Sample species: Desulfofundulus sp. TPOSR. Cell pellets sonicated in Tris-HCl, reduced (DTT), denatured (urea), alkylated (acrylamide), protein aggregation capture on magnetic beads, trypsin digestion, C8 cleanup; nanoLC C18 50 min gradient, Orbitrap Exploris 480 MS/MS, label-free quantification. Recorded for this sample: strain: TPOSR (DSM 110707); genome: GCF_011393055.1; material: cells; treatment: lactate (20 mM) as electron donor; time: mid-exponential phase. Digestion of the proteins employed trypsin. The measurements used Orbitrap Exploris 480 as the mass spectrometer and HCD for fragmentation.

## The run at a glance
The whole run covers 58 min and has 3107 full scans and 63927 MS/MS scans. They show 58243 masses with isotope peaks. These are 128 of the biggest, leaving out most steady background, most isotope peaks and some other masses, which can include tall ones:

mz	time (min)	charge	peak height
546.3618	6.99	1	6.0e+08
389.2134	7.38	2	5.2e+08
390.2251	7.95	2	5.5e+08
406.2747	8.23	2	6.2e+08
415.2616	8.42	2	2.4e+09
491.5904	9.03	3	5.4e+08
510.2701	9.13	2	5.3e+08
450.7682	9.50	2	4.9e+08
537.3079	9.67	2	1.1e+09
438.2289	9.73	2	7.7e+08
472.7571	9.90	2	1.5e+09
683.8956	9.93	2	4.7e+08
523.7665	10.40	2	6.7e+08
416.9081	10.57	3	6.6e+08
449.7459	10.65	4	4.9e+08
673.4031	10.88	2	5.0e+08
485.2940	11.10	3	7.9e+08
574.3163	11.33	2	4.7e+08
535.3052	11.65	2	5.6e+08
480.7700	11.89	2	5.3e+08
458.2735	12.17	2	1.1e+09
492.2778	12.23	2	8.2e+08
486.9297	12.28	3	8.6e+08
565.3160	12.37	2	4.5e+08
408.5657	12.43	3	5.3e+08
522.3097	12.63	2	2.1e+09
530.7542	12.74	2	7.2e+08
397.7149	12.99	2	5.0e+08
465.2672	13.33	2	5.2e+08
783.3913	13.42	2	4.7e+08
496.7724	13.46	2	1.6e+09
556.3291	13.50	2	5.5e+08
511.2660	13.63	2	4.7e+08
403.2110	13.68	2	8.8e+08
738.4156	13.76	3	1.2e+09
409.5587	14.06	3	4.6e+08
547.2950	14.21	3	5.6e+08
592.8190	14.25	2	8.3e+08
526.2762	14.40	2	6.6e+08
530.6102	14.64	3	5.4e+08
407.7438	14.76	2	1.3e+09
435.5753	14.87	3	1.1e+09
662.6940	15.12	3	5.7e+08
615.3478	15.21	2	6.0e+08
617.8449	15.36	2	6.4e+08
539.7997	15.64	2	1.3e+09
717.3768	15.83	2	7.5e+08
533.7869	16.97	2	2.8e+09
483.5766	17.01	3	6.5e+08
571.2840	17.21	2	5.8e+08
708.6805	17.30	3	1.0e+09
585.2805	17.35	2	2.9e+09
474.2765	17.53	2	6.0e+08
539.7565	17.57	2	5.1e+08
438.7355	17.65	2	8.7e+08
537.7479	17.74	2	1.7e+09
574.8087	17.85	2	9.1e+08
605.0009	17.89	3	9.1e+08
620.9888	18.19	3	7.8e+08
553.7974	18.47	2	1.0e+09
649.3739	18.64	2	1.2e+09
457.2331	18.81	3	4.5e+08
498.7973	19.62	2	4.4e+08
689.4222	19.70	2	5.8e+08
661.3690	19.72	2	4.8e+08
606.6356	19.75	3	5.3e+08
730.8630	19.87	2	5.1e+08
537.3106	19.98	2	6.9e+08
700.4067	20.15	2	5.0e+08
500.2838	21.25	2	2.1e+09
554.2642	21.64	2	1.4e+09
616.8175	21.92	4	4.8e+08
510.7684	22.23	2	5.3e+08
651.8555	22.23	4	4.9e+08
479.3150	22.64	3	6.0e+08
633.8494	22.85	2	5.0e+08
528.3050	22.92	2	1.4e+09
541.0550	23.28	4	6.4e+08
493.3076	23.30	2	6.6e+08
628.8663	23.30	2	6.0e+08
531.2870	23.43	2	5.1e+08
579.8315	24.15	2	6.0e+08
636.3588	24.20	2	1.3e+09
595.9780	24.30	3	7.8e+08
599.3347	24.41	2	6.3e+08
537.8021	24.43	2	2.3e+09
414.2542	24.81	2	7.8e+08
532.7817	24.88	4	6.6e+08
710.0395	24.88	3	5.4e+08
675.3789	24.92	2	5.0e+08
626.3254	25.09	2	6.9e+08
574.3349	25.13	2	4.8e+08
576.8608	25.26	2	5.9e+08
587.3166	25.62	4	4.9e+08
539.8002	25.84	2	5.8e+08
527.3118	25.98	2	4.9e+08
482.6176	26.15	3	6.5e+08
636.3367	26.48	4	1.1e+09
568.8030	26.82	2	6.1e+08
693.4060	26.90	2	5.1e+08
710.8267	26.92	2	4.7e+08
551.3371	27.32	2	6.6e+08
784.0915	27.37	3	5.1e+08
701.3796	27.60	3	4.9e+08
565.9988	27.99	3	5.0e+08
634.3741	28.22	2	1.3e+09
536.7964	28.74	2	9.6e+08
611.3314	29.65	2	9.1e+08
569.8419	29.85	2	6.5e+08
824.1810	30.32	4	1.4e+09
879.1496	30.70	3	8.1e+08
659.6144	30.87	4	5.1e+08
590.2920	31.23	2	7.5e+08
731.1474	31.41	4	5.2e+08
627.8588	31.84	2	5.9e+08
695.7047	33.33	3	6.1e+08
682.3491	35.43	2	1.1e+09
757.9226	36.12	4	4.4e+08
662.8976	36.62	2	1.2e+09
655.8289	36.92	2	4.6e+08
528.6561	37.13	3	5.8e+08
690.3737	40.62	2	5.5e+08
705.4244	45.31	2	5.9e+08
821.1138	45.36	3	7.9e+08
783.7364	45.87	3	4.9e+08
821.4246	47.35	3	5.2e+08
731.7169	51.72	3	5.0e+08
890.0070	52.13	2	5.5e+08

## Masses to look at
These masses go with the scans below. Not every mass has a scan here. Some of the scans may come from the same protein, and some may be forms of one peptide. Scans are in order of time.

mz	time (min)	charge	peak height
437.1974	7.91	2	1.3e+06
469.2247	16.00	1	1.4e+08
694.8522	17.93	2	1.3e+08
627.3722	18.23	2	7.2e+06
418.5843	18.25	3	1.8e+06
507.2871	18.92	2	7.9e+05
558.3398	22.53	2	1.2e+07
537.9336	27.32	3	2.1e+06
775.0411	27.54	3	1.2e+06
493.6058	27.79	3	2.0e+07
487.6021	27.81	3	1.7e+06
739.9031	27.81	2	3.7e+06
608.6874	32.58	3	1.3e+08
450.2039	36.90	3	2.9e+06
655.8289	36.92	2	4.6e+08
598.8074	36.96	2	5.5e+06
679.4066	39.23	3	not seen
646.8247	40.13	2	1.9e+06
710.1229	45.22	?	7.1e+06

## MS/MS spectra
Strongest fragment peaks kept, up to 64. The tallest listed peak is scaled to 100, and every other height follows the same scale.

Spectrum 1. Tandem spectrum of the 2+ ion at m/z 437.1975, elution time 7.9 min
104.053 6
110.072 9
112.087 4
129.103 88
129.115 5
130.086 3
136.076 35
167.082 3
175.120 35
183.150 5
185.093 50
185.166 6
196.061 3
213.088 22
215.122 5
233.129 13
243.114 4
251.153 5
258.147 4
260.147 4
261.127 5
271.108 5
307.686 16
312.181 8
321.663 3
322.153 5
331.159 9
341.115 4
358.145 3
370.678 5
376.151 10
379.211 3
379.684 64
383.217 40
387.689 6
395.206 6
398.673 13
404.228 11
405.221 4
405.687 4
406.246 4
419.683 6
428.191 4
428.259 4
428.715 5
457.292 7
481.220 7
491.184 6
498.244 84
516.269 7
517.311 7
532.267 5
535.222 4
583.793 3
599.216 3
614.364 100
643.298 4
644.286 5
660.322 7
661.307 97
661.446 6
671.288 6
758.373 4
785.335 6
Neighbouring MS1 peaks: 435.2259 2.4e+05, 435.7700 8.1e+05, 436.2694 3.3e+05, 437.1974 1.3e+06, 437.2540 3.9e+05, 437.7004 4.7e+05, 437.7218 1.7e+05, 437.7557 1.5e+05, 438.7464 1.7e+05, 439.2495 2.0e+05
Candidate peptides:
- DPYDAHR	secure
From: sulfate adenylyltransferase (SAMN02745219_03055, A0A1M6L4S9, Desulfofundulus thermosubterraneus)
Fragment ions: 661.307 -> y5; 498.244 -> y4; 379.684 -> y6++; 185.093 -> a2; 383.217 -> y3; 136.076 -> imm Y; 175.120 -> y1; 213.088 -> b2; 233.129 -> internal PY-CO; 376.151 -> b3; 331.159 -> y5++; 110.072 -> imm H; 312.181 -> y2; 481.220 -> y4-NH3; 491.184 -> b4; 129.115 -> imm R; 370.678 -> y6-H2O++; 261.127 -> internal PY; 644.286 -> y5-NH3; 322.153 -> y5-H2O++; 112.087 -> imm R-NH3; 428.191 -> p-H2O++; 643.298 -> y5-H2O; 358.145 -> b3-H2O

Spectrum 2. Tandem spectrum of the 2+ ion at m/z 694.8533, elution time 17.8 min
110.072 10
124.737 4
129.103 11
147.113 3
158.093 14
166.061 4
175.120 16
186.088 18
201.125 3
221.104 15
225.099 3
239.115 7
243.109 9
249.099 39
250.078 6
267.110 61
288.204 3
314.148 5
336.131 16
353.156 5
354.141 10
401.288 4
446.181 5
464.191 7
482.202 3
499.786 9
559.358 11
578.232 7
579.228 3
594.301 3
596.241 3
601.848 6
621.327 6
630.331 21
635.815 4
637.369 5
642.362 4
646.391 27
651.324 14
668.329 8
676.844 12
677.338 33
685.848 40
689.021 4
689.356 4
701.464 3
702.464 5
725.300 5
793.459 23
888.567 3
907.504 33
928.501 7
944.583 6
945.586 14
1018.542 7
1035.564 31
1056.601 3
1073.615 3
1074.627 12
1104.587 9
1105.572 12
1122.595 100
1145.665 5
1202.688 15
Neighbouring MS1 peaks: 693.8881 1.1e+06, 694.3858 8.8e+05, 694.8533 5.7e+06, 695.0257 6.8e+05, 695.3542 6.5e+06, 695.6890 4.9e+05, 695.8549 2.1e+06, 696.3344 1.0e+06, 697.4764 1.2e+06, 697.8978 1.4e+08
Candidate peptides:
- EHSQNFSGTLIR	secure
From: sulfate adenylyltransferase (SAMN02745219_03055, A0A1M6L4S9, Desulfofundulus thermosubterraneus)
Fragment ions: 1122.595 -> y10; 267.110 -> b2; 685.848 -> p-H2O++; 249.099 -> b2-H2O; 907.504 -> y8; 1035.564 -> y9; 646.391 -> y6; 793.459 -> y7; 630.331 -> y11++; 336.131 -> b3-H2O; 175.120 -> y1; 158.093 -> y1-NH3; 1105.572 -> y10-NH3; 559.358 -> y5; 354.141 -> b3; 110.072 -> imm H; 1104.587 -> y10-H2O; 243.109 -> internal QN; 239.115 -> a2; 578.232 -> b5-H2O; 1018.542 -> y9-NH3; 464.191 -> b4-H2O; 621.327 -> y11-H2O++; 725.300 -> b6-H2O; 353.156 -> internal HSQ; 401.288 -> y3; 288.204 -> y2; 596.241 -> b5; 482.202 -> b4; 225.099 -> internal HS

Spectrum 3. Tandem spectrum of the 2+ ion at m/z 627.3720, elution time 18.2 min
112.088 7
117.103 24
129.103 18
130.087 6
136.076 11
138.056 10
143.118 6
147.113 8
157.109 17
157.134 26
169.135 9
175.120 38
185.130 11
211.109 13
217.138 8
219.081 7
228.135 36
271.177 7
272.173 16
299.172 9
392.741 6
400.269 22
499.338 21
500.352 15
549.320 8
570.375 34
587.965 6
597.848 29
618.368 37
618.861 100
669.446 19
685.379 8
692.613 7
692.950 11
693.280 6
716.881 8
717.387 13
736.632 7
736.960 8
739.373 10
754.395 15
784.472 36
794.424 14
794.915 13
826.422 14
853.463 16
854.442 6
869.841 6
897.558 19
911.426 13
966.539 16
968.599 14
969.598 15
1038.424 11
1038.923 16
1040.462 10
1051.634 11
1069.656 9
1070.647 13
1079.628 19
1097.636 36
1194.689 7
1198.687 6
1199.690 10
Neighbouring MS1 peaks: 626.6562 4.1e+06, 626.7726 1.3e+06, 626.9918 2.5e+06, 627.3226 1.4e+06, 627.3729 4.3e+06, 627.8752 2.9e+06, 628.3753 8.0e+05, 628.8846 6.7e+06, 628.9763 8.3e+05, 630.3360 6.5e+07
Candidate peptides:
- RPLGNSEVLLR	probable
From: Multimeric flavodoxin WrbA (SAMN02745219_00671, A0A1M6CGB7, Desulfofundulus thermosubterraneus)
Fragment ions: 618.861 -> p-NH3++; 175.120 -> y1; 618.368 -> p-H2O++; 1097.636 -> y10; 1079.628 -> b10; 157.109 -> y1-H2O; 853.463 -> b8; 966.539 -> b9; 754.395 -> b7; 500.352 -> y4; 1051.634 -> a10; 549.320 -> y10++; 271.177 -> y2-NH3; 112.088 -> imm R-NH3

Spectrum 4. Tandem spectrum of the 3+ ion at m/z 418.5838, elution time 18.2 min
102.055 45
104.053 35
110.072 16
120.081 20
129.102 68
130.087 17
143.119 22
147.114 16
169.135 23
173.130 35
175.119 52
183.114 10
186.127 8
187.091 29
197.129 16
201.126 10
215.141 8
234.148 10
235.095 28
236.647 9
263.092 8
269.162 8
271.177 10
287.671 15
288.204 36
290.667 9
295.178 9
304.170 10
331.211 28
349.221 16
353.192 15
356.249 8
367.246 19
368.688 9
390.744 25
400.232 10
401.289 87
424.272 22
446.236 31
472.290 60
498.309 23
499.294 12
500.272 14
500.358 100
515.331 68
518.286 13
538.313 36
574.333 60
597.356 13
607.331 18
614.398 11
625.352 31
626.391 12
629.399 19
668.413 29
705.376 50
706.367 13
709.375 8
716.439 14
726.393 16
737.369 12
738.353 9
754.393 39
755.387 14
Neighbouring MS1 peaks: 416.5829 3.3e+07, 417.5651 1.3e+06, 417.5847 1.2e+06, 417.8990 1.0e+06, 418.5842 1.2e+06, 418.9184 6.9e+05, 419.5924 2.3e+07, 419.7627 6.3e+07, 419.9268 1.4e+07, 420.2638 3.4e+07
The same neutral mass as scan 3, at another charge and at about the same time. The peaks in common include that scan's b7, y1 and y4.
Candidate peptides:
- RPLGNSEVLLR	secure
From: Multimeric flavodoxin WrbA (SAMN02745219_00671, A0A1M6CGB7, Desulfofundulus thermosubterraneus)
Fragment ions: 500.358 -> y4; 401.289 -> y3; 175.119 -> y1; 102.055 -> imm E; 754.393 -> b7; 538.313 -> b5; 288.204 -> y2; 625.352 -> b6; 424.272 -> b4; 367.246 -> b3; 629.399 -> y5; 607.331 -> b6-H2O; 726.393 -> a7; 716.439 -> y6; 737.369 -> b7-NH3; 304.170 -> b6-H2O++; 271.177 -> y2-NH3; 368.688 -> b7-H2O++

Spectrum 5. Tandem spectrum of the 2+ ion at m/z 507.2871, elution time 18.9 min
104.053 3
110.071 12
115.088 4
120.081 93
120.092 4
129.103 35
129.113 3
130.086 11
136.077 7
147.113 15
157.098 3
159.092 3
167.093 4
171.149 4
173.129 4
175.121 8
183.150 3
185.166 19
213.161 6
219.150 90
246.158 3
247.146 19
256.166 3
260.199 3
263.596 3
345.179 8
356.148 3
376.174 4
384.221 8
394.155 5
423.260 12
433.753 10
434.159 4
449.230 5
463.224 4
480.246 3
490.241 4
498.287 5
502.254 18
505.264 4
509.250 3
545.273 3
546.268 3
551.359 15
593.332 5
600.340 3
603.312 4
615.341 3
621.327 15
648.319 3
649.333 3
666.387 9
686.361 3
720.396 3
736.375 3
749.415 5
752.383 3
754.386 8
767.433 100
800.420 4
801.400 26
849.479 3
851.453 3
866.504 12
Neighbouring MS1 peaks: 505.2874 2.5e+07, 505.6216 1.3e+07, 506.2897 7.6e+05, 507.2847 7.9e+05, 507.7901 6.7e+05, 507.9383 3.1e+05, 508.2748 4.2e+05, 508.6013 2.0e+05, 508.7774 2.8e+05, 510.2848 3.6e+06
Candidate peptides:
- FVTDKYLK	secure
From: sulfate adenylyltransferase (SAMN02745219_03055, A0A1M6L4S9, Desulfofundulus thermosubterraneus)
Fragment ions: 767.433 -> y6; 120.081 -> imm F; 219.150 -> a2; 129.103 -> y1-H2O; 247.146 -> b2; 147.113 -> y1; 551.359 -> y4; 866.504 -> y7; 423.260 -> y3; 130.086 -> y1-NH3; 433.753 -> y7++; 666.387 -> y5; 754.386 -> b6; 384.221 -> y6++; 345.179 -> internal TDK; 136.077 -> imm Y; 749.415 -> y6-H2O; 498.287 -> p-H2O++; 463.224 -> b4; 736.375 -> b6-H2O; 849.479 -> y7-NH3; 260.199 -> y2

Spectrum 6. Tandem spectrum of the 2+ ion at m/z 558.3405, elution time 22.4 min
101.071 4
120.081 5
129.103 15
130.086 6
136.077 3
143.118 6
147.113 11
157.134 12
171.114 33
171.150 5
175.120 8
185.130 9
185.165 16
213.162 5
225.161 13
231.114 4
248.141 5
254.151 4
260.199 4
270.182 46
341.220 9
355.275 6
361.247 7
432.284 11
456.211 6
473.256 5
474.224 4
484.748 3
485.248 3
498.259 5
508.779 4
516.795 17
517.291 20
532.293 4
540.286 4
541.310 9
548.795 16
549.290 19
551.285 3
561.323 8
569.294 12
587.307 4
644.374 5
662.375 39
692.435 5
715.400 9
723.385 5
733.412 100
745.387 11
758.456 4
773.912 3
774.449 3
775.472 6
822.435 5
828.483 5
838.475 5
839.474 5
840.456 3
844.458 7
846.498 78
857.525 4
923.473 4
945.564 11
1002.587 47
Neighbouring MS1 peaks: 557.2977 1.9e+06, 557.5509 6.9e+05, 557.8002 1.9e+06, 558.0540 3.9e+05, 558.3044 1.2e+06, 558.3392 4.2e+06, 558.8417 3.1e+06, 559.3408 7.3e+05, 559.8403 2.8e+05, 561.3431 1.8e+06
Candidate peptides:
- IGVIATEATIK	secure
From: Glutamate racemase (murI, A0A1M6J020, Desulfofundulus thermosubterraneus)
Fragment ions: 733.412 -> y7; 846.498 -> y8; 1002.587 -> y10; 270.182 -> b3; 662.375 -> y6; 171.114 -> b2; 185.165 -> internal VI-CO; 129.103 -> y1-H2O; 157.134 -> internal IA-CO; 147.113 -> y1; 432.284 -> y4; 945.564 -> y9; 715.400 -> y7-H2O; 185.130 -> internal IA; 341.220 -> internal GVIA; 561.323 -> y5; 361.247 -> y3; 130.086 -> y1-NH3; 143.118 -> a2; 213.162 -> internal VI; 828.483 -> y8-H2O; 839.474 -> b9-H2O iso1; 838.475 -> b9-H2O; 260.199 -> y2

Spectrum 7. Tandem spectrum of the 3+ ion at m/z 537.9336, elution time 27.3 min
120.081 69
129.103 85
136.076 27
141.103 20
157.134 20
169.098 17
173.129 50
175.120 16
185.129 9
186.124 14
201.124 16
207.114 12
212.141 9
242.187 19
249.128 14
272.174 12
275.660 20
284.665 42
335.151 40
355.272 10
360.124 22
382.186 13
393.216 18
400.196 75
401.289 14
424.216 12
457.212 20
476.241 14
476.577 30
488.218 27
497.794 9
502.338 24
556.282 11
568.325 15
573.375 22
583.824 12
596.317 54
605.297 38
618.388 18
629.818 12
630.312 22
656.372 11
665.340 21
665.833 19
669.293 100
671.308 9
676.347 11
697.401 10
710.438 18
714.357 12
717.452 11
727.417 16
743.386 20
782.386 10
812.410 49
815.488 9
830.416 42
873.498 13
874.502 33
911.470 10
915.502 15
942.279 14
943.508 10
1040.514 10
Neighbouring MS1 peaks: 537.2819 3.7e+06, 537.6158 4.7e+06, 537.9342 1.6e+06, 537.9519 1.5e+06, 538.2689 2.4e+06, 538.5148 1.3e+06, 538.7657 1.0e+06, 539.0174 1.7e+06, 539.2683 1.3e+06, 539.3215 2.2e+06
Candidate peptides:
- ERNPVFSLPDM[+15.9949]KY	secure
From: sulfate adenylyltransferase (SAMN02745219_03055, A0A1M6L4S9, Desulfofundulus thermosubterraneus)
Fragment ions: 669.293 -> y5; 400.196 -> b3; 120.081 -> imm F; 596.317 -> b5; 812.410 -> b7-H2O; 830.416 -> b7; 335.151 -> y5++; 605.297 -> y5-CH4SO; 488.218 -> internal PDM[+15.9949]K; 136.076 -> imm Y; 360.124 -> internal PDM[+15.9949]; 457.212 -> y3; 743.386 -> b6; 393.216 -> y3-CH4SO; 568.325 -> a5; 915.502 -> a8; 249.128 -> b4++; 382.186 -> b3-H2O; 782.386 -> y6; 943.508 -> b8

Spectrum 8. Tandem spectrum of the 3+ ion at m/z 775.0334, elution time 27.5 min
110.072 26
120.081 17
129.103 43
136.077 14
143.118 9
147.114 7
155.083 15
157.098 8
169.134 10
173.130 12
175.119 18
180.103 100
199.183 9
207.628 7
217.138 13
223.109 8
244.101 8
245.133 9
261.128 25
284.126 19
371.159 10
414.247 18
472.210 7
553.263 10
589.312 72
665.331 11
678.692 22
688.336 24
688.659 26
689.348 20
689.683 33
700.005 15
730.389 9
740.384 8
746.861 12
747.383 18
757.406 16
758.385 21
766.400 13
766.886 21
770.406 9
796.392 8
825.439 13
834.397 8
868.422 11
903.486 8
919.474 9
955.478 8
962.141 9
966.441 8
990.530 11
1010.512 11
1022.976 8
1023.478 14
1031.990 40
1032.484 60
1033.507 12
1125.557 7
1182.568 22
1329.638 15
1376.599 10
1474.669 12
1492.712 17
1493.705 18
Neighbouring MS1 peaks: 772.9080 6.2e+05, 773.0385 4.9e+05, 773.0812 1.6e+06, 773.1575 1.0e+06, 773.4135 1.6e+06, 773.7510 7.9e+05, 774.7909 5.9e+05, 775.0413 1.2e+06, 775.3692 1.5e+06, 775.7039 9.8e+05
Candidate peptides:
- LM[+15.9949]PGESTVYFGDNAHVPYGPR	secure
From: Glutamate racemase (murI, A0A1M6J020, Desulfofundulus thermosubterraneus)
Fragment ions: 589.312 -> y5; 1032.484 -> y19++ iso1; 1031.990 -> y19++; 110.072 -> imm H; 261.128 -> b2; 1182.568 -> y11; 284.126 -> internal PGE; 175.119 -> y1; 1493.705 -> y13 iso1; 1492.712 -> y13; 120.081 -> imm F; 1329.638 -> y12; 1023.478 -> y19-NH3++; 136.077 -> imm Y; 825.439 -> y7; 1474.669 -> y13-H2O; 746.861 -> y13++; 665.331 -> y12++; 1010.512 -> y9; 371.159 -> internal PGES; 1022.976 -> y19-H2O++; 796.392 -> y14++; 1125.557 -> y10

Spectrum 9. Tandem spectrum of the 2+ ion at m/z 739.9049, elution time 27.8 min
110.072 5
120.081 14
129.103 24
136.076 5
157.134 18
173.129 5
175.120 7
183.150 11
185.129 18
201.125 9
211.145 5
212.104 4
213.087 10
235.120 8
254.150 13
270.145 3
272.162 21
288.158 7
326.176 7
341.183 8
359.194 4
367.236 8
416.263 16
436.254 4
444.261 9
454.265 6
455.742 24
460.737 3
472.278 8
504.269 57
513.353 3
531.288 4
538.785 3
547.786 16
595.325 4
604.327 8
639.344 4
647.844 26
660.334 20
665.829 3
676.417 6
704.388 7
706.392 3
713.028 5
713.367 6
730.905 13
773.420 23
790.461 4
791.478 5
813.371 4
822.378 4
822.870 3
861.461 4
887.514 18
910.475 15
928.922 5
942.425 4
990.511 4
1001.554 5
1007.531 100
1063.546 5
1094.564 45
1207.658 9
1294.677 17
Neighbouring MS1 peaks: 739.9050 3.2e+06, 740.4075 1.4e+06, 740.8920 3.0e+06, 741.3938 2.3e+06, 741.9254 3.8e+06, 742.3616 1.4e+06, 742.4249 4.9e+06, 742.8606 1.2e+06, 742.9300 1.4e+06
Candidate peptides:
- ALSLSPHLEDLAGR	secure
From: Multimeric flavodoxin WrbA (SAMN02745219_00671, A0A1M6CGB7, Desulfofundulus thermosubterraneus)
Fragment ions: 1007.531 -> y9; 504.269 -> y9++; 1094.564 -> y10; 647.844 -> y12++; 455.742 -> y8++; 773.420 -> y7; 272.162 -> b3; 660.334 -> y6; 185.129 -> b2; 157.134 -> a2; 1294.677 -> y12; 547.786 -> y10++; 416.263 -> y4; 910.475 -> y8; 730.905 -> p-H2O++; 254.150 -> b3-H2O; 1207.658 -> y11; 201.125 -> internal LS; 235.120 -> internal PH; 604.327 -> y11++; 472.278 -> b5; 367.236 -> b4-H2O; 175.120 -> y1; 288.158 -> internal SLS; 704.388 -> y13++; 454.265 -> b5-H2O; 1063.546 -> b10; 110.072 -> imm H; 173.129 -> internal LS-CO; 595.325 -> y11-H2O++; 531.288 -> y5; 990.511 -> y9-NH3; 538.785 -> y10-H2O++; 270.145 -> internal SLS-H2O; 706.392 -> b7

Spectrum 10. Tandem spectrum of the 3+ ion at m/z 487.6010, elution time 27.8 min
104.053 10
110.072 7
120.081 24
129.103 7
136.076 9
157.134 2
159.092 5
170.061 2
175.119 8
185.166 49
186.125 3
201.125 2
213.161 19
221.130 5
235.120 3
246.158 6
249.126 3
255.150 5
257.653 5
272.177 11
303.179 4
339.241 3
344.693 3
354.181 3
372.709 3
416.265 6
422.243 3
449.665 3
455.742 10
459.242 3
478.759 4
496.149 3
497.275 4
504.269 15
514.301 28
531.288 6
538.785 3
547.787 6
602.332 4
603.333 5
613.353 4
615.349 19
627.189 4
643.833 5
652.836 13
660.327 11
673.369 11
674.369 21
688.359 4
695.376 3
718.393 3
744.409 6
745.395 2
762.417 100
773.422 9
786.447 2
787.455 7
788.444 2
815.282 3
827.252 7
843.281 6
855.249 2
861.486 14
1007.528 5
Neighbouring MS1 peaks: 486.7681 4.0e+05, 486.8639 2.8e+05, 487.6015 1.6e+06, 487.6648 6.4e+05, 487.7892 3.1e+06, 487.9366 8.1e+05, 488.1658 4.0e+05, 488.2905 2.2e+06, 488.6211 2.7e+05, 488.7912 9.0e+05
Against scan 9, this peptide measures about 18.01 Da lighter. Shared peaks include that scan's y4, y5, y6, y7, y8++, y9, y9++ and y10++. Shifted by that mass, divided by the ion's charge: scan 9's y13++ to 695.376.
Candidate peptides:
- ALS[-18.0106]LSPHLEDLAGR	favoured
- ALSLS[-18.0106]PHLEDLAGR	outside chance
The fragments leave the site open.
From: Multimeric flavodoxin WrbA (SAMN02745219_00671, A0A1M6CGB7, Desulfofundulus thermosubterraneus)
Fragment ions under the best match: 504.269 -> y9++; 660.327 -> y6; 455.742 -> y8++; 773.422 -> y7; 175.119 -> y1; 110.072 -> imm H; 416.265 -> y4; 531.288 -> y5; 547.787 -> y10++; 1007.528 -> y9; 643.833 -> b13++; 303.179 -> y3; 695.376 -> y13++; 538.785 -> y10-H2O++; 344.693 -> b7++; 157.134 -> a2

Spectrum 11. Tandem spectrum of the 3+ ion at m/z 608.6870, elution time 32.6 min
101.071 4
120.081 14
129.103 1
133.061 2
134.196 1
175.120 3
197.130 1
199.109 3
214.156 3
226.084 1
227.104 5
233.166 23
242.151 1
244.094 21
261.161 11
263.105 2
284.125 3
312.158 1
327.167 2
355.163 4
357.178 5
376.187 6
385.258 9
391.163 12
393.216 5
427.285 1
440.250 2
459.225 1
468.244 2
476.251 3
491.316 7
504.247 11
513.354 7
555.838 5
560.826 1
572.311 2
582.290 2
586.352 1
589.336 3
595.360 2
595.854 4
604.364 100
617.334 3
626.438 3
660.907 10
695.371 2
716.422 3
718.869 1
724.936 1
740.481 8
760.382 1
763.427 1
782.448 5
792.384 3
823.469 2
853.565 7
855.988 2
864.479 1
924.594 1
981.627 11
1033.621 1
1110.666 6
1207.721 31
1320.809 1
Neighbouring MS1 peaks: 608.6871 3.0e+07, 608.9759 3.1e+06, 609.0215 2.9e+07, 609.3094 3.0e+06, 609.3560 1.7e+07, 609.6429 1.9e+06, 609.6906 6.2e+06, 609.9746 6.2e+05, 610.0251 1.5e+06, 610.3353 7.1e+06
Candidate peptides:
- IFDQIPEGALNIKPIR	secure
From: sulfate adenylyltransferase (SAMN02745219_03055, A0A1M6L4S9, Desulfofundulus thermosubterraneus)
Fragment ions: 604.364 -> y11++; 1207.721 -> y11; 233.166 -> a2; 244.094 -> internal DQ; 120.081 -> imm F; 391.163 -> internal FDQ; 261.161 -> b2; 981.627 -> y9; 504.247 -> b4; 660.907 -> y12++; 385.258 -> y3; 740.481 -> y6; 491.316 -> y9++; 853.565 -> y7; 513.354 -> y4; 376.187 -> b3; 1110.666 -> y10; 357.178 -> internal DQI; 782.448 -> y14++; 227.104 -> internal PE; 555.838 -> y10++; 595.854 -> y11-NH3++; 355.163 -> internal PEGA; 101.071 -> imm Q; 626.438 -> y5; 716.422 -> y13-NH3++; 214.156 -> internal QI-CO; 199.109 -> internal PE-CO; 284.125 -> internal PEG; 617.334 -> b5; 476.251 -> a4; 175.120 -> y1; 589.336 -> a5; 595.360 -> y11-H2O++; 855.988 -> y15++; 263.105 -> internal FD; 582.290 -> internal PEGALN; 468.244 -> internal QIPE; 242.151 -> internal QI; 724.936 -> y13++; 1320.809 -> y12; 427.285 -> y7++

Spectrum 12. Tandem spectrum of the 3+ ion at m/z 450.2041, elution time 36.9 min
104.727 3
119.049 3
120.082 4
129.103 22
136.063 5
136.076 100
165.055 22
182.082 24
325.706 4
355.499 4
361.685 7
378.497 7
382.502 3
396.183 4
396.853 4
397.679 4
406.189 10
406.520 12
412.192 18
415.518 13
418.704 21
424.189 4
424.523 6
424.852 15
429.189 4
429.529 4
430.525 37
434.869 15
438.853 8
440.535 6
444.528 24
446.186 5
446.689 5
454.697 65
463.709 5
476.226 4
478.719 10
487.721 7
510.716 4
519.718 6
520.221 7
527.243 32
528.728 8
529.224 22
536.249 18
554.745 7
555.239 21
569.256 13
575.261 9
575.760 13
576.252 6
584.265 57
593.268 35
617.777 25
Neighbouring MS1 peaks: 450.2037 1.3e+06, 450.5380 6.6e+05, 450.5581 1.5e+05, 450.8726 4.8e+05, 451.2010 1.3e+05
Candidate peptides:
- NPVFSLPDMKY, carrying a calcium ion in place of two protons (+37.947 Da) at an undetermined site	probable
From: sulfate adenylyltransferase (SAMN02745219_03055, A0A1M6L4S9, Desulfofundulus thermosubterraneus)
Fragment ions: 136.076 -> imm Y; 584.265 -> b10++; 617.777 -> y10++; 182.082 -> y1; 444.528 -> p-NH3+++; 412.192 -> y10+++; 575.760 -> b10-NH3++; 569.256 -> y9++; 575.261 -> b10-H2O++; 520.221 -> y8++ iso1; 519.718 -> y8++; 446.689 -> y7++ iso1; 446.186 -> y7++; 510.716 -> y8-H2O++; 424.189 -> y3-NH3; 120.082 -> imm F

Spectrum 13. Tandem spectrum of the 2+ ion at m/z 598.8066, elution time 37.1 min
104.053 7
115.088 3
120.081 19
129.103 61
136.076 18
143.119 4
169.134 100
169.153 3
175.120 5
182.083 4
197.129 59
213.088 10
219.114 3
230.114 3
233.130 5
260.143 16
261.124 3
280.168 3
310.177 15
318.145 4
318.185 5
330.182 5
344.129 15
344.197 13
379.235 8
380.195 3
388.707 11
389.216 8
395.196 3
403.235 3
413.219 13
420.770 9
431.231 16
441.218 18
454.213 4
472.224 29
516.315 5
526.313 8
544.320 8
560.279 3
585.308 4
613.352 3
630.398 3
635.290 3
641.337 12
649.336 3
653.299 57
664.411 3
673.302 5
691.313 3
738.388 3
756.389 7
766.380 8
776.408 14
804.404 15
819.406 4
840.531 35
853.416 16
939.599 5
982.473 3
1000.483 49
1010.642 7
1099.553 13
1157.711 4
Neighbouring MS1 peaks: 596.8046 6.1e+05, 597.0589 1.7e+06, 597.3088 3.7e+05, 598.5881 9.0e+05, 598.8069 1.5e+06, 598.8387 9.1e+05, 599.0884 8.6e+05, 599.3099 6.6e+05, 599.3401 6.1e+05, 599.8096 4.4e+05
Candidate peptides:
- PVFSLPDMKY	secure
From: sulfate adenylyltransferase (SAMN02745219_03055, A0A1M6L4S9, Desulfofundulus thermosubterraneus)
Fragment ions: 169.134 -> a2; 197.129 -> b2; 653.299 -> y5; 1000.483 -> y8; 472.224 -> internal PDMK; 120.081 -> imm F; 441.218 -> y3; 136.076 -> imm Y; 260.143 -> internal MK; 853.416 -> y7; 431.231 -> b4; 344.129 -> internal PDM; 310.177 -> y2; 413.219 -> b4-H2O; 1099.553 -> y9; 344.197 -> b3; 213.088 -> internal PD; 544.320 -> b5; 766.380 -> y6; 756.389 -> b7; 104.053 -> imm M; 318.145 -> y5-H2O++; 182.083 -> y1; 403.235 -> a4; 982.473 -> y8-H2O; 635.290 -> y5-H2O; 738.388 -> b7-H2O

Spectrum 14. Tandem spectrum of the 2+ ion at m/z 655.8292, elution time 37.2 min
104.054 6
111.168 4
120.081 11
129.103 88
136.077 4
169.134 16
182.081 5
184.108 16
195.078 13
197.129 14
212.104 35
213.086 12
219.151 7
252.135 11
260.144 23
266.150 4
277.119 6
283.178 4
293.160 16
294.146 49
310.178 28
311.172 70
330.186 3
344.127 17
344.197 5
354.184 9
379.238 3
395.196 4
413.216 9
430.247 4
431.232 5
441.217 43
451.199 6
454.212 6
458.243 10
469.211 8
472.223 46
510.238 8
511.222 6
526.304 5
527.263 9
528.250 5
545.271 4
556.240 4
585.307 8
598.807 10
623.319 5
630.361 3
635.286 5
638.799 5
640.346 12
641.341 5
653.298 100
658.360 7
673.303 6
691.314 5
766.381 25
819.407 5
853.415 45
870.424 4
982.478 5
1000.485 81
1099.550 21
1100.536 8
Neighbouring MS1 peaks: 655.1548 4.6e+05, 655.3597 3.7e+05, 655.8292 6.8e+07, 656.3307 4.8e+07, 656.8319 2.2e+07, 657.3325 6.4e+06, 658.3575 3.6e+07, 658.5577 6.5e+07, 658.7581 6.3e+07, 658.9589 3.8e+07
Compared with scan 13, the neutral mass is about 114.05 Da heavier. The peaks in common include that scan's y1, y2, y3, y5, y6, y7, y8 and y9. Moved by the same mass: scan 13's b2 to 311.172 (b3 here), b3 to 458.243 (b4 here), b4 to 545.271 (b5 here), b5 to 658.360 (b6 here).
Candidate peptides:
- NPVFSLPDMKY	secure
From: sulfate adenylyltransferase (SAMN02745219_03055, A0A1M6L4S9, Desulfofundulus thermosubterraneus)
Fragment ions: 653.298 -> y5; 1000.485 -> y8; 311.172 -> b3; 294.146 -> b3-NH3; 472.223 -> internal PDMK; 853.415 -> y7; 441.217 -> y3; 212.104 -> b2; 310.178 -> y2; 766.381 -> y6; 260.144 -> internal MK; 1099.550 -> y9; 344.127 -> internal PDM; 169.134 -> internal PV-CO; 184.108 -> a2; 293.160 -> b3-H2O; 197.129 -> internal PV; 195.078 -> b2-NH3; 640.346 -> b6-H2O; 213.086 -> internal PD; 120.081 -> imm F; 458.243 -> b4; 598.807 -> y10++; 527.263 -> b5-H2O; 658.360 -> b6; 104.054 -> imm M; 528.250 -> b5-NH3; 635.286 -> y5-H2O; 431.232 -> internal PVFS; 344.197 -> internal PVF; 982.478 -> y8-H2O; 182.081 -> y1; 545.271 -> b5; 556.240 -> y4; 136.077 -> imm Y; 430.247 -> a4; 283.178 -> a3; 630.361 -> a6

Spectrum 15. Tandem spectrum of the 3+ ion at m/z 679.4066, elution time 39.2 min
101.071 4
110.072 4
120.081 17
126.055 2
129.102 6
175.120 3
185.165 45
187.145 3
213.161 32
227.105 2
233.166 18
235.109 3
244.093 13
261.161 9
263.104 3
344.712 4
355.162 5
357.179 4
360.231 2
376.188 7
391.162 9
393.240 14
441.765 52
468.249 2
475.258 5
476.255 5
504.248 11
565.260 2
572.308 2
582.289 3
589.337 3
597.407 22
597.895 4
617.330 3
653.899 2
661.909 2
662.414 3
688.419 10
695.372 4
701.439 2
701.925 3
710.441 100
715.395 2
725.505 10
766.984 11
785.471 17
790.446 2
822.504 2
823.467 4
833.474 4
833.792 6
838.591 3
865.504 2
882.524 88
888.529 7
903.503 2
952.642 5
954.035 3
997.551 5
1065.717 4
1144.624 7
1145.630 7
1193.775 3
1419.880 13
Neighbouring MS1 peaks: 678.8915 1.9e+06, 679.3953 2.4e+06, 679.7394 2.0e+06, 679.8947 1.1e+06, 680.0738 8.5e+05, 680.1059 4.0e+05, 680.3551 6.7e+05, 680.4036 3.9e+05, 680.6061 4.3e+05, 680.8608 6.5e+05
Against scan 11, this peptide measures about 212.16 Da heavier. The peaks in common include scan 11's b2, b3, b4 and b5. Moved by the same mass: that scan's y3 to 597.407 (y5 here), y4 to 725.505 (y6 here), y5 to 838.591 (y7 here), y6 to 952.642 (y8 here), y7 to 1065.717 (y9 here).
Candidate peptides:
- IFDQIPEGALNIKPIRVL	secure
From: sulfate adenylyltransferase (SAMN02745219_03055, A0A1M6L4S9, Desulfofundulus thermosubterraneus)
Fragment ions: 710.441 -> y13++; 213.161 -> y2-H2O; 597.407 -> y5; 233.166 -> a2; 120.081 -> imm F; 1419.880 -> y13; 766.984 -> y14++; 504.248 -> b4; 725.505 -> y6; 261.161 -> b2; 391.162 -> internal FDQ; 376.188 -> b3; 888.529 -> y16++; 952.642 -> y8; 355.162 -> internal PEGA; 476.255 -> a4; 1065.717 -> y9; 101.071 -> imm Q; 357.179 -> internal DQI; 582.289 -> internal PEGALN; 701.925 -> y13-NH3++; 1193.775 -> y11; 838.591 -> y7; 617.330 -> b5; 589.337 -> a5; 662.414 -> y12++ iso1; 822.504 -> y15-NH3++; 661.909 -> y12++; 468.249 -> internal QIPE; 701.439 -> y13-H2O++

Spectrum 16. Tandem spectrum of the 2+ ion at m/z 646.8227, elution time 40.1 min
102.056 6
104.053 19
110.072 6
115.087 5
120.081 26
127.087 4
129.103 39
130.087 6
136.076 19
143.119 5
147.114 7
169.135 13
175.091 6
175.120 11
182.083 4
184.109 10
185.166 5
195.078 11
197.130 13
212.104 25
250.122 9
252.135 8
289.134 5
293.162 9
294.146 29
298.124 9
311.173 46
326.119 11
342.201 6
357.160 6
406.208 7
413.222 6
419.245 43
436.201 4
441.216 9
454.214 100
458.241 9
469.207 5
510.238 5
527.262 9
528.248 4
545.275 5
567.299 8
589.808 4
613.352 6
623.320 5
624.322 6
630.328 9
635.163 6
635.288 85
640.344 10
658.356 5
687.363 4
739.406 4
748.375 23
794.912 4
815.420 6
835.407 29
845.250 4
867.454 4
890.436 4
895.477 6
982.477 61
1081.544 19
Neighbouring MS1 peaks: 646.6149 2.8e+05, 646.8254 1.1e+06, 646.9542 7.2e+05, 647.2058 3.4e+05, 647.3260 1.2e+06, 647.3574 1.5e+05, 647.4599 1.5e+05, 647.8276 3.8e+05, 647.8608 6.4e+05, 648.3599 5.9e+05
Relative to scan 14, the neutral mass is about 18.01 Da lighter. The peaks in common include scan 14's b2, b3, b4, b5, b6, y1 and y3. Shifted by that mass: scan 14's y5 to 635.288, y6 to 748.375, y7 to 835.407, y8 to 982.477, y9 to 1081.544.
Candidate peptides:
- NPVFSLPD[-18.0106]MKY	probable
From: sulfate adenylyltransferase (SAMN02745219_03055, A0A1M6L4S9, Desulfofundulus thermosubterraneus)
Fragment ions: 454.214 -> internal PD[-18.0106]MK; 635.288 -> y5; 982.477 -> y8; 311.173 -> b3; 294.146 -> b3-NH3; 835.407 -> y7; 120.081 -> imm F; 212.104 -> b2; 748.375 -> y6; 136.076 -> imm Y; 104.053 -> imm M; 1081.544 -> y9; 169.135 -> internal PV-CO; 197.130 -> internal PV; 195.078 -> b2-NH3; 326.119 -> internal PD[-18.0106]M; 640.344 -> b6-H2O; 184.109 -> a2; 293.162 -> b3-H2O; 441.216 -> y3; 527.262 -> b5-H2O; 458.241 -> b4; 357.160 -> internal D[-18.0106]MK; 545.275 -> b5; 658.356 -> b6; 528.248 -> b5-NH3; 589.808 -> y10++; 182.083 -> y1

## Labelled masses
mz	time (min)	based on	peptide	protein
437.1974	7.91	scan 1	DPYDAHR	sulfate adenylyltransferase (A0A1M6L4S9)
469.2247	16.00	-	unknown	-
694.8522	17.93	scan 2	EHSQNFSGTLIR	sulfate adenylyltransferase (A0A1M6L4S9)
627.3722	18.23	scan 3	RPLGNSEVLLR	Multimeric flavodoxin WrbA (A0A1M6CGB7)
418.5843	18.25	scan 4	RPLGNSEVLLR	Multimeric flavodoxin WrbA (A0A1M6CGB7)
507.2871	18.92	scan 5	FVTDKYLK	sulfate adenylyltransferase (A0A1M6L4S9)
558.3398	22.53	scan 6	IGVIATEATIK	murI
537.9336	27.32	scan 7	ERNPVFSLPDM[+15.9949]KY	sulfate adenylyltransferase (A0A1M6L4S9)
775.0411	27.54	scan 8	LM[+15.9949]PGESTVYFGDNAHVPYGPR	murI
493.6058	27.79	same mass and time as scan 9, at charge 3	ALSLSPHLEDLAGR	Multimeric flavodoxin WrbA (A0A1M6CGB7)
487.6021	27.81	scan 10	ALS[-18.0106]LSPHLEDLAGR (site uncertain)	Multimeric flavodoxin WrbA (A0A1M6CGB7)
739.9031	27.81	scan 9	ALSLSPHLEDLAGR	Multimeric flavodoxin WrbA (A0A1M6CGB7)
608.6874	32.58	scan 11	IFDQIPEGALNIKPIR	sulfate adenylyltransferase (A0A1M6L4S9)
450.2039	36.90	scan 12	NPVFSLPDMKY and a calcium ion in place of two protons (+37.947 Da), position not fixed by the fragments	sulfate adenylyltransferase (A0A1M6L4S9)
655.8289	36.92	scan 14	NPVFSLPDMKY	sulfate adenylyltransferase (A0A1M6L4S9)
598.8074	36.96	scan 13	PVFSLPDMKY	sulfate adenylyltransferase (A0A1M6L4S9)
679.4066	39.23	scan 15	IFDQIPEGALNIKPIRVL	sulfate adenylyltransferase (A0A1M6L4S9)
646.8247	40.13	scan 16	NPVFSLPD[-18.0106]MKY	sulfate adenylyltransferase (A0A1M6L4S9)
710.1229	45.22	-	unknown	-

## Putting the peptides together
- Scans 1, 2, 5, 7, 11, 12, 13, 14, 15 and 16: 8 peptides of sulfate adenylyltransferase (SAMN02745219_03055, A0A1M6L4S9, Desulfofundulus thermosubterraneus). These scans cover residues 309-333, 354-365 and 400-420 of its 420 residues.
- Scans 3, 4, 9 and 10: 2 peptides of Multimeric flavodoxin WrbA (SAMN02745219_00671, A0A1M6CGB7, Desulfofundulus thermosubterraneus). These scans cover residues 12-22 and 102-115 of its 282 residues.
- Scans 6 and 8: 2 peptides of Glutamate racemase (murI, A0A1M6J020, Desulfofundulus thermosubterraneus). These scans cover residues 26-46 and 113-123 of its 268 residues.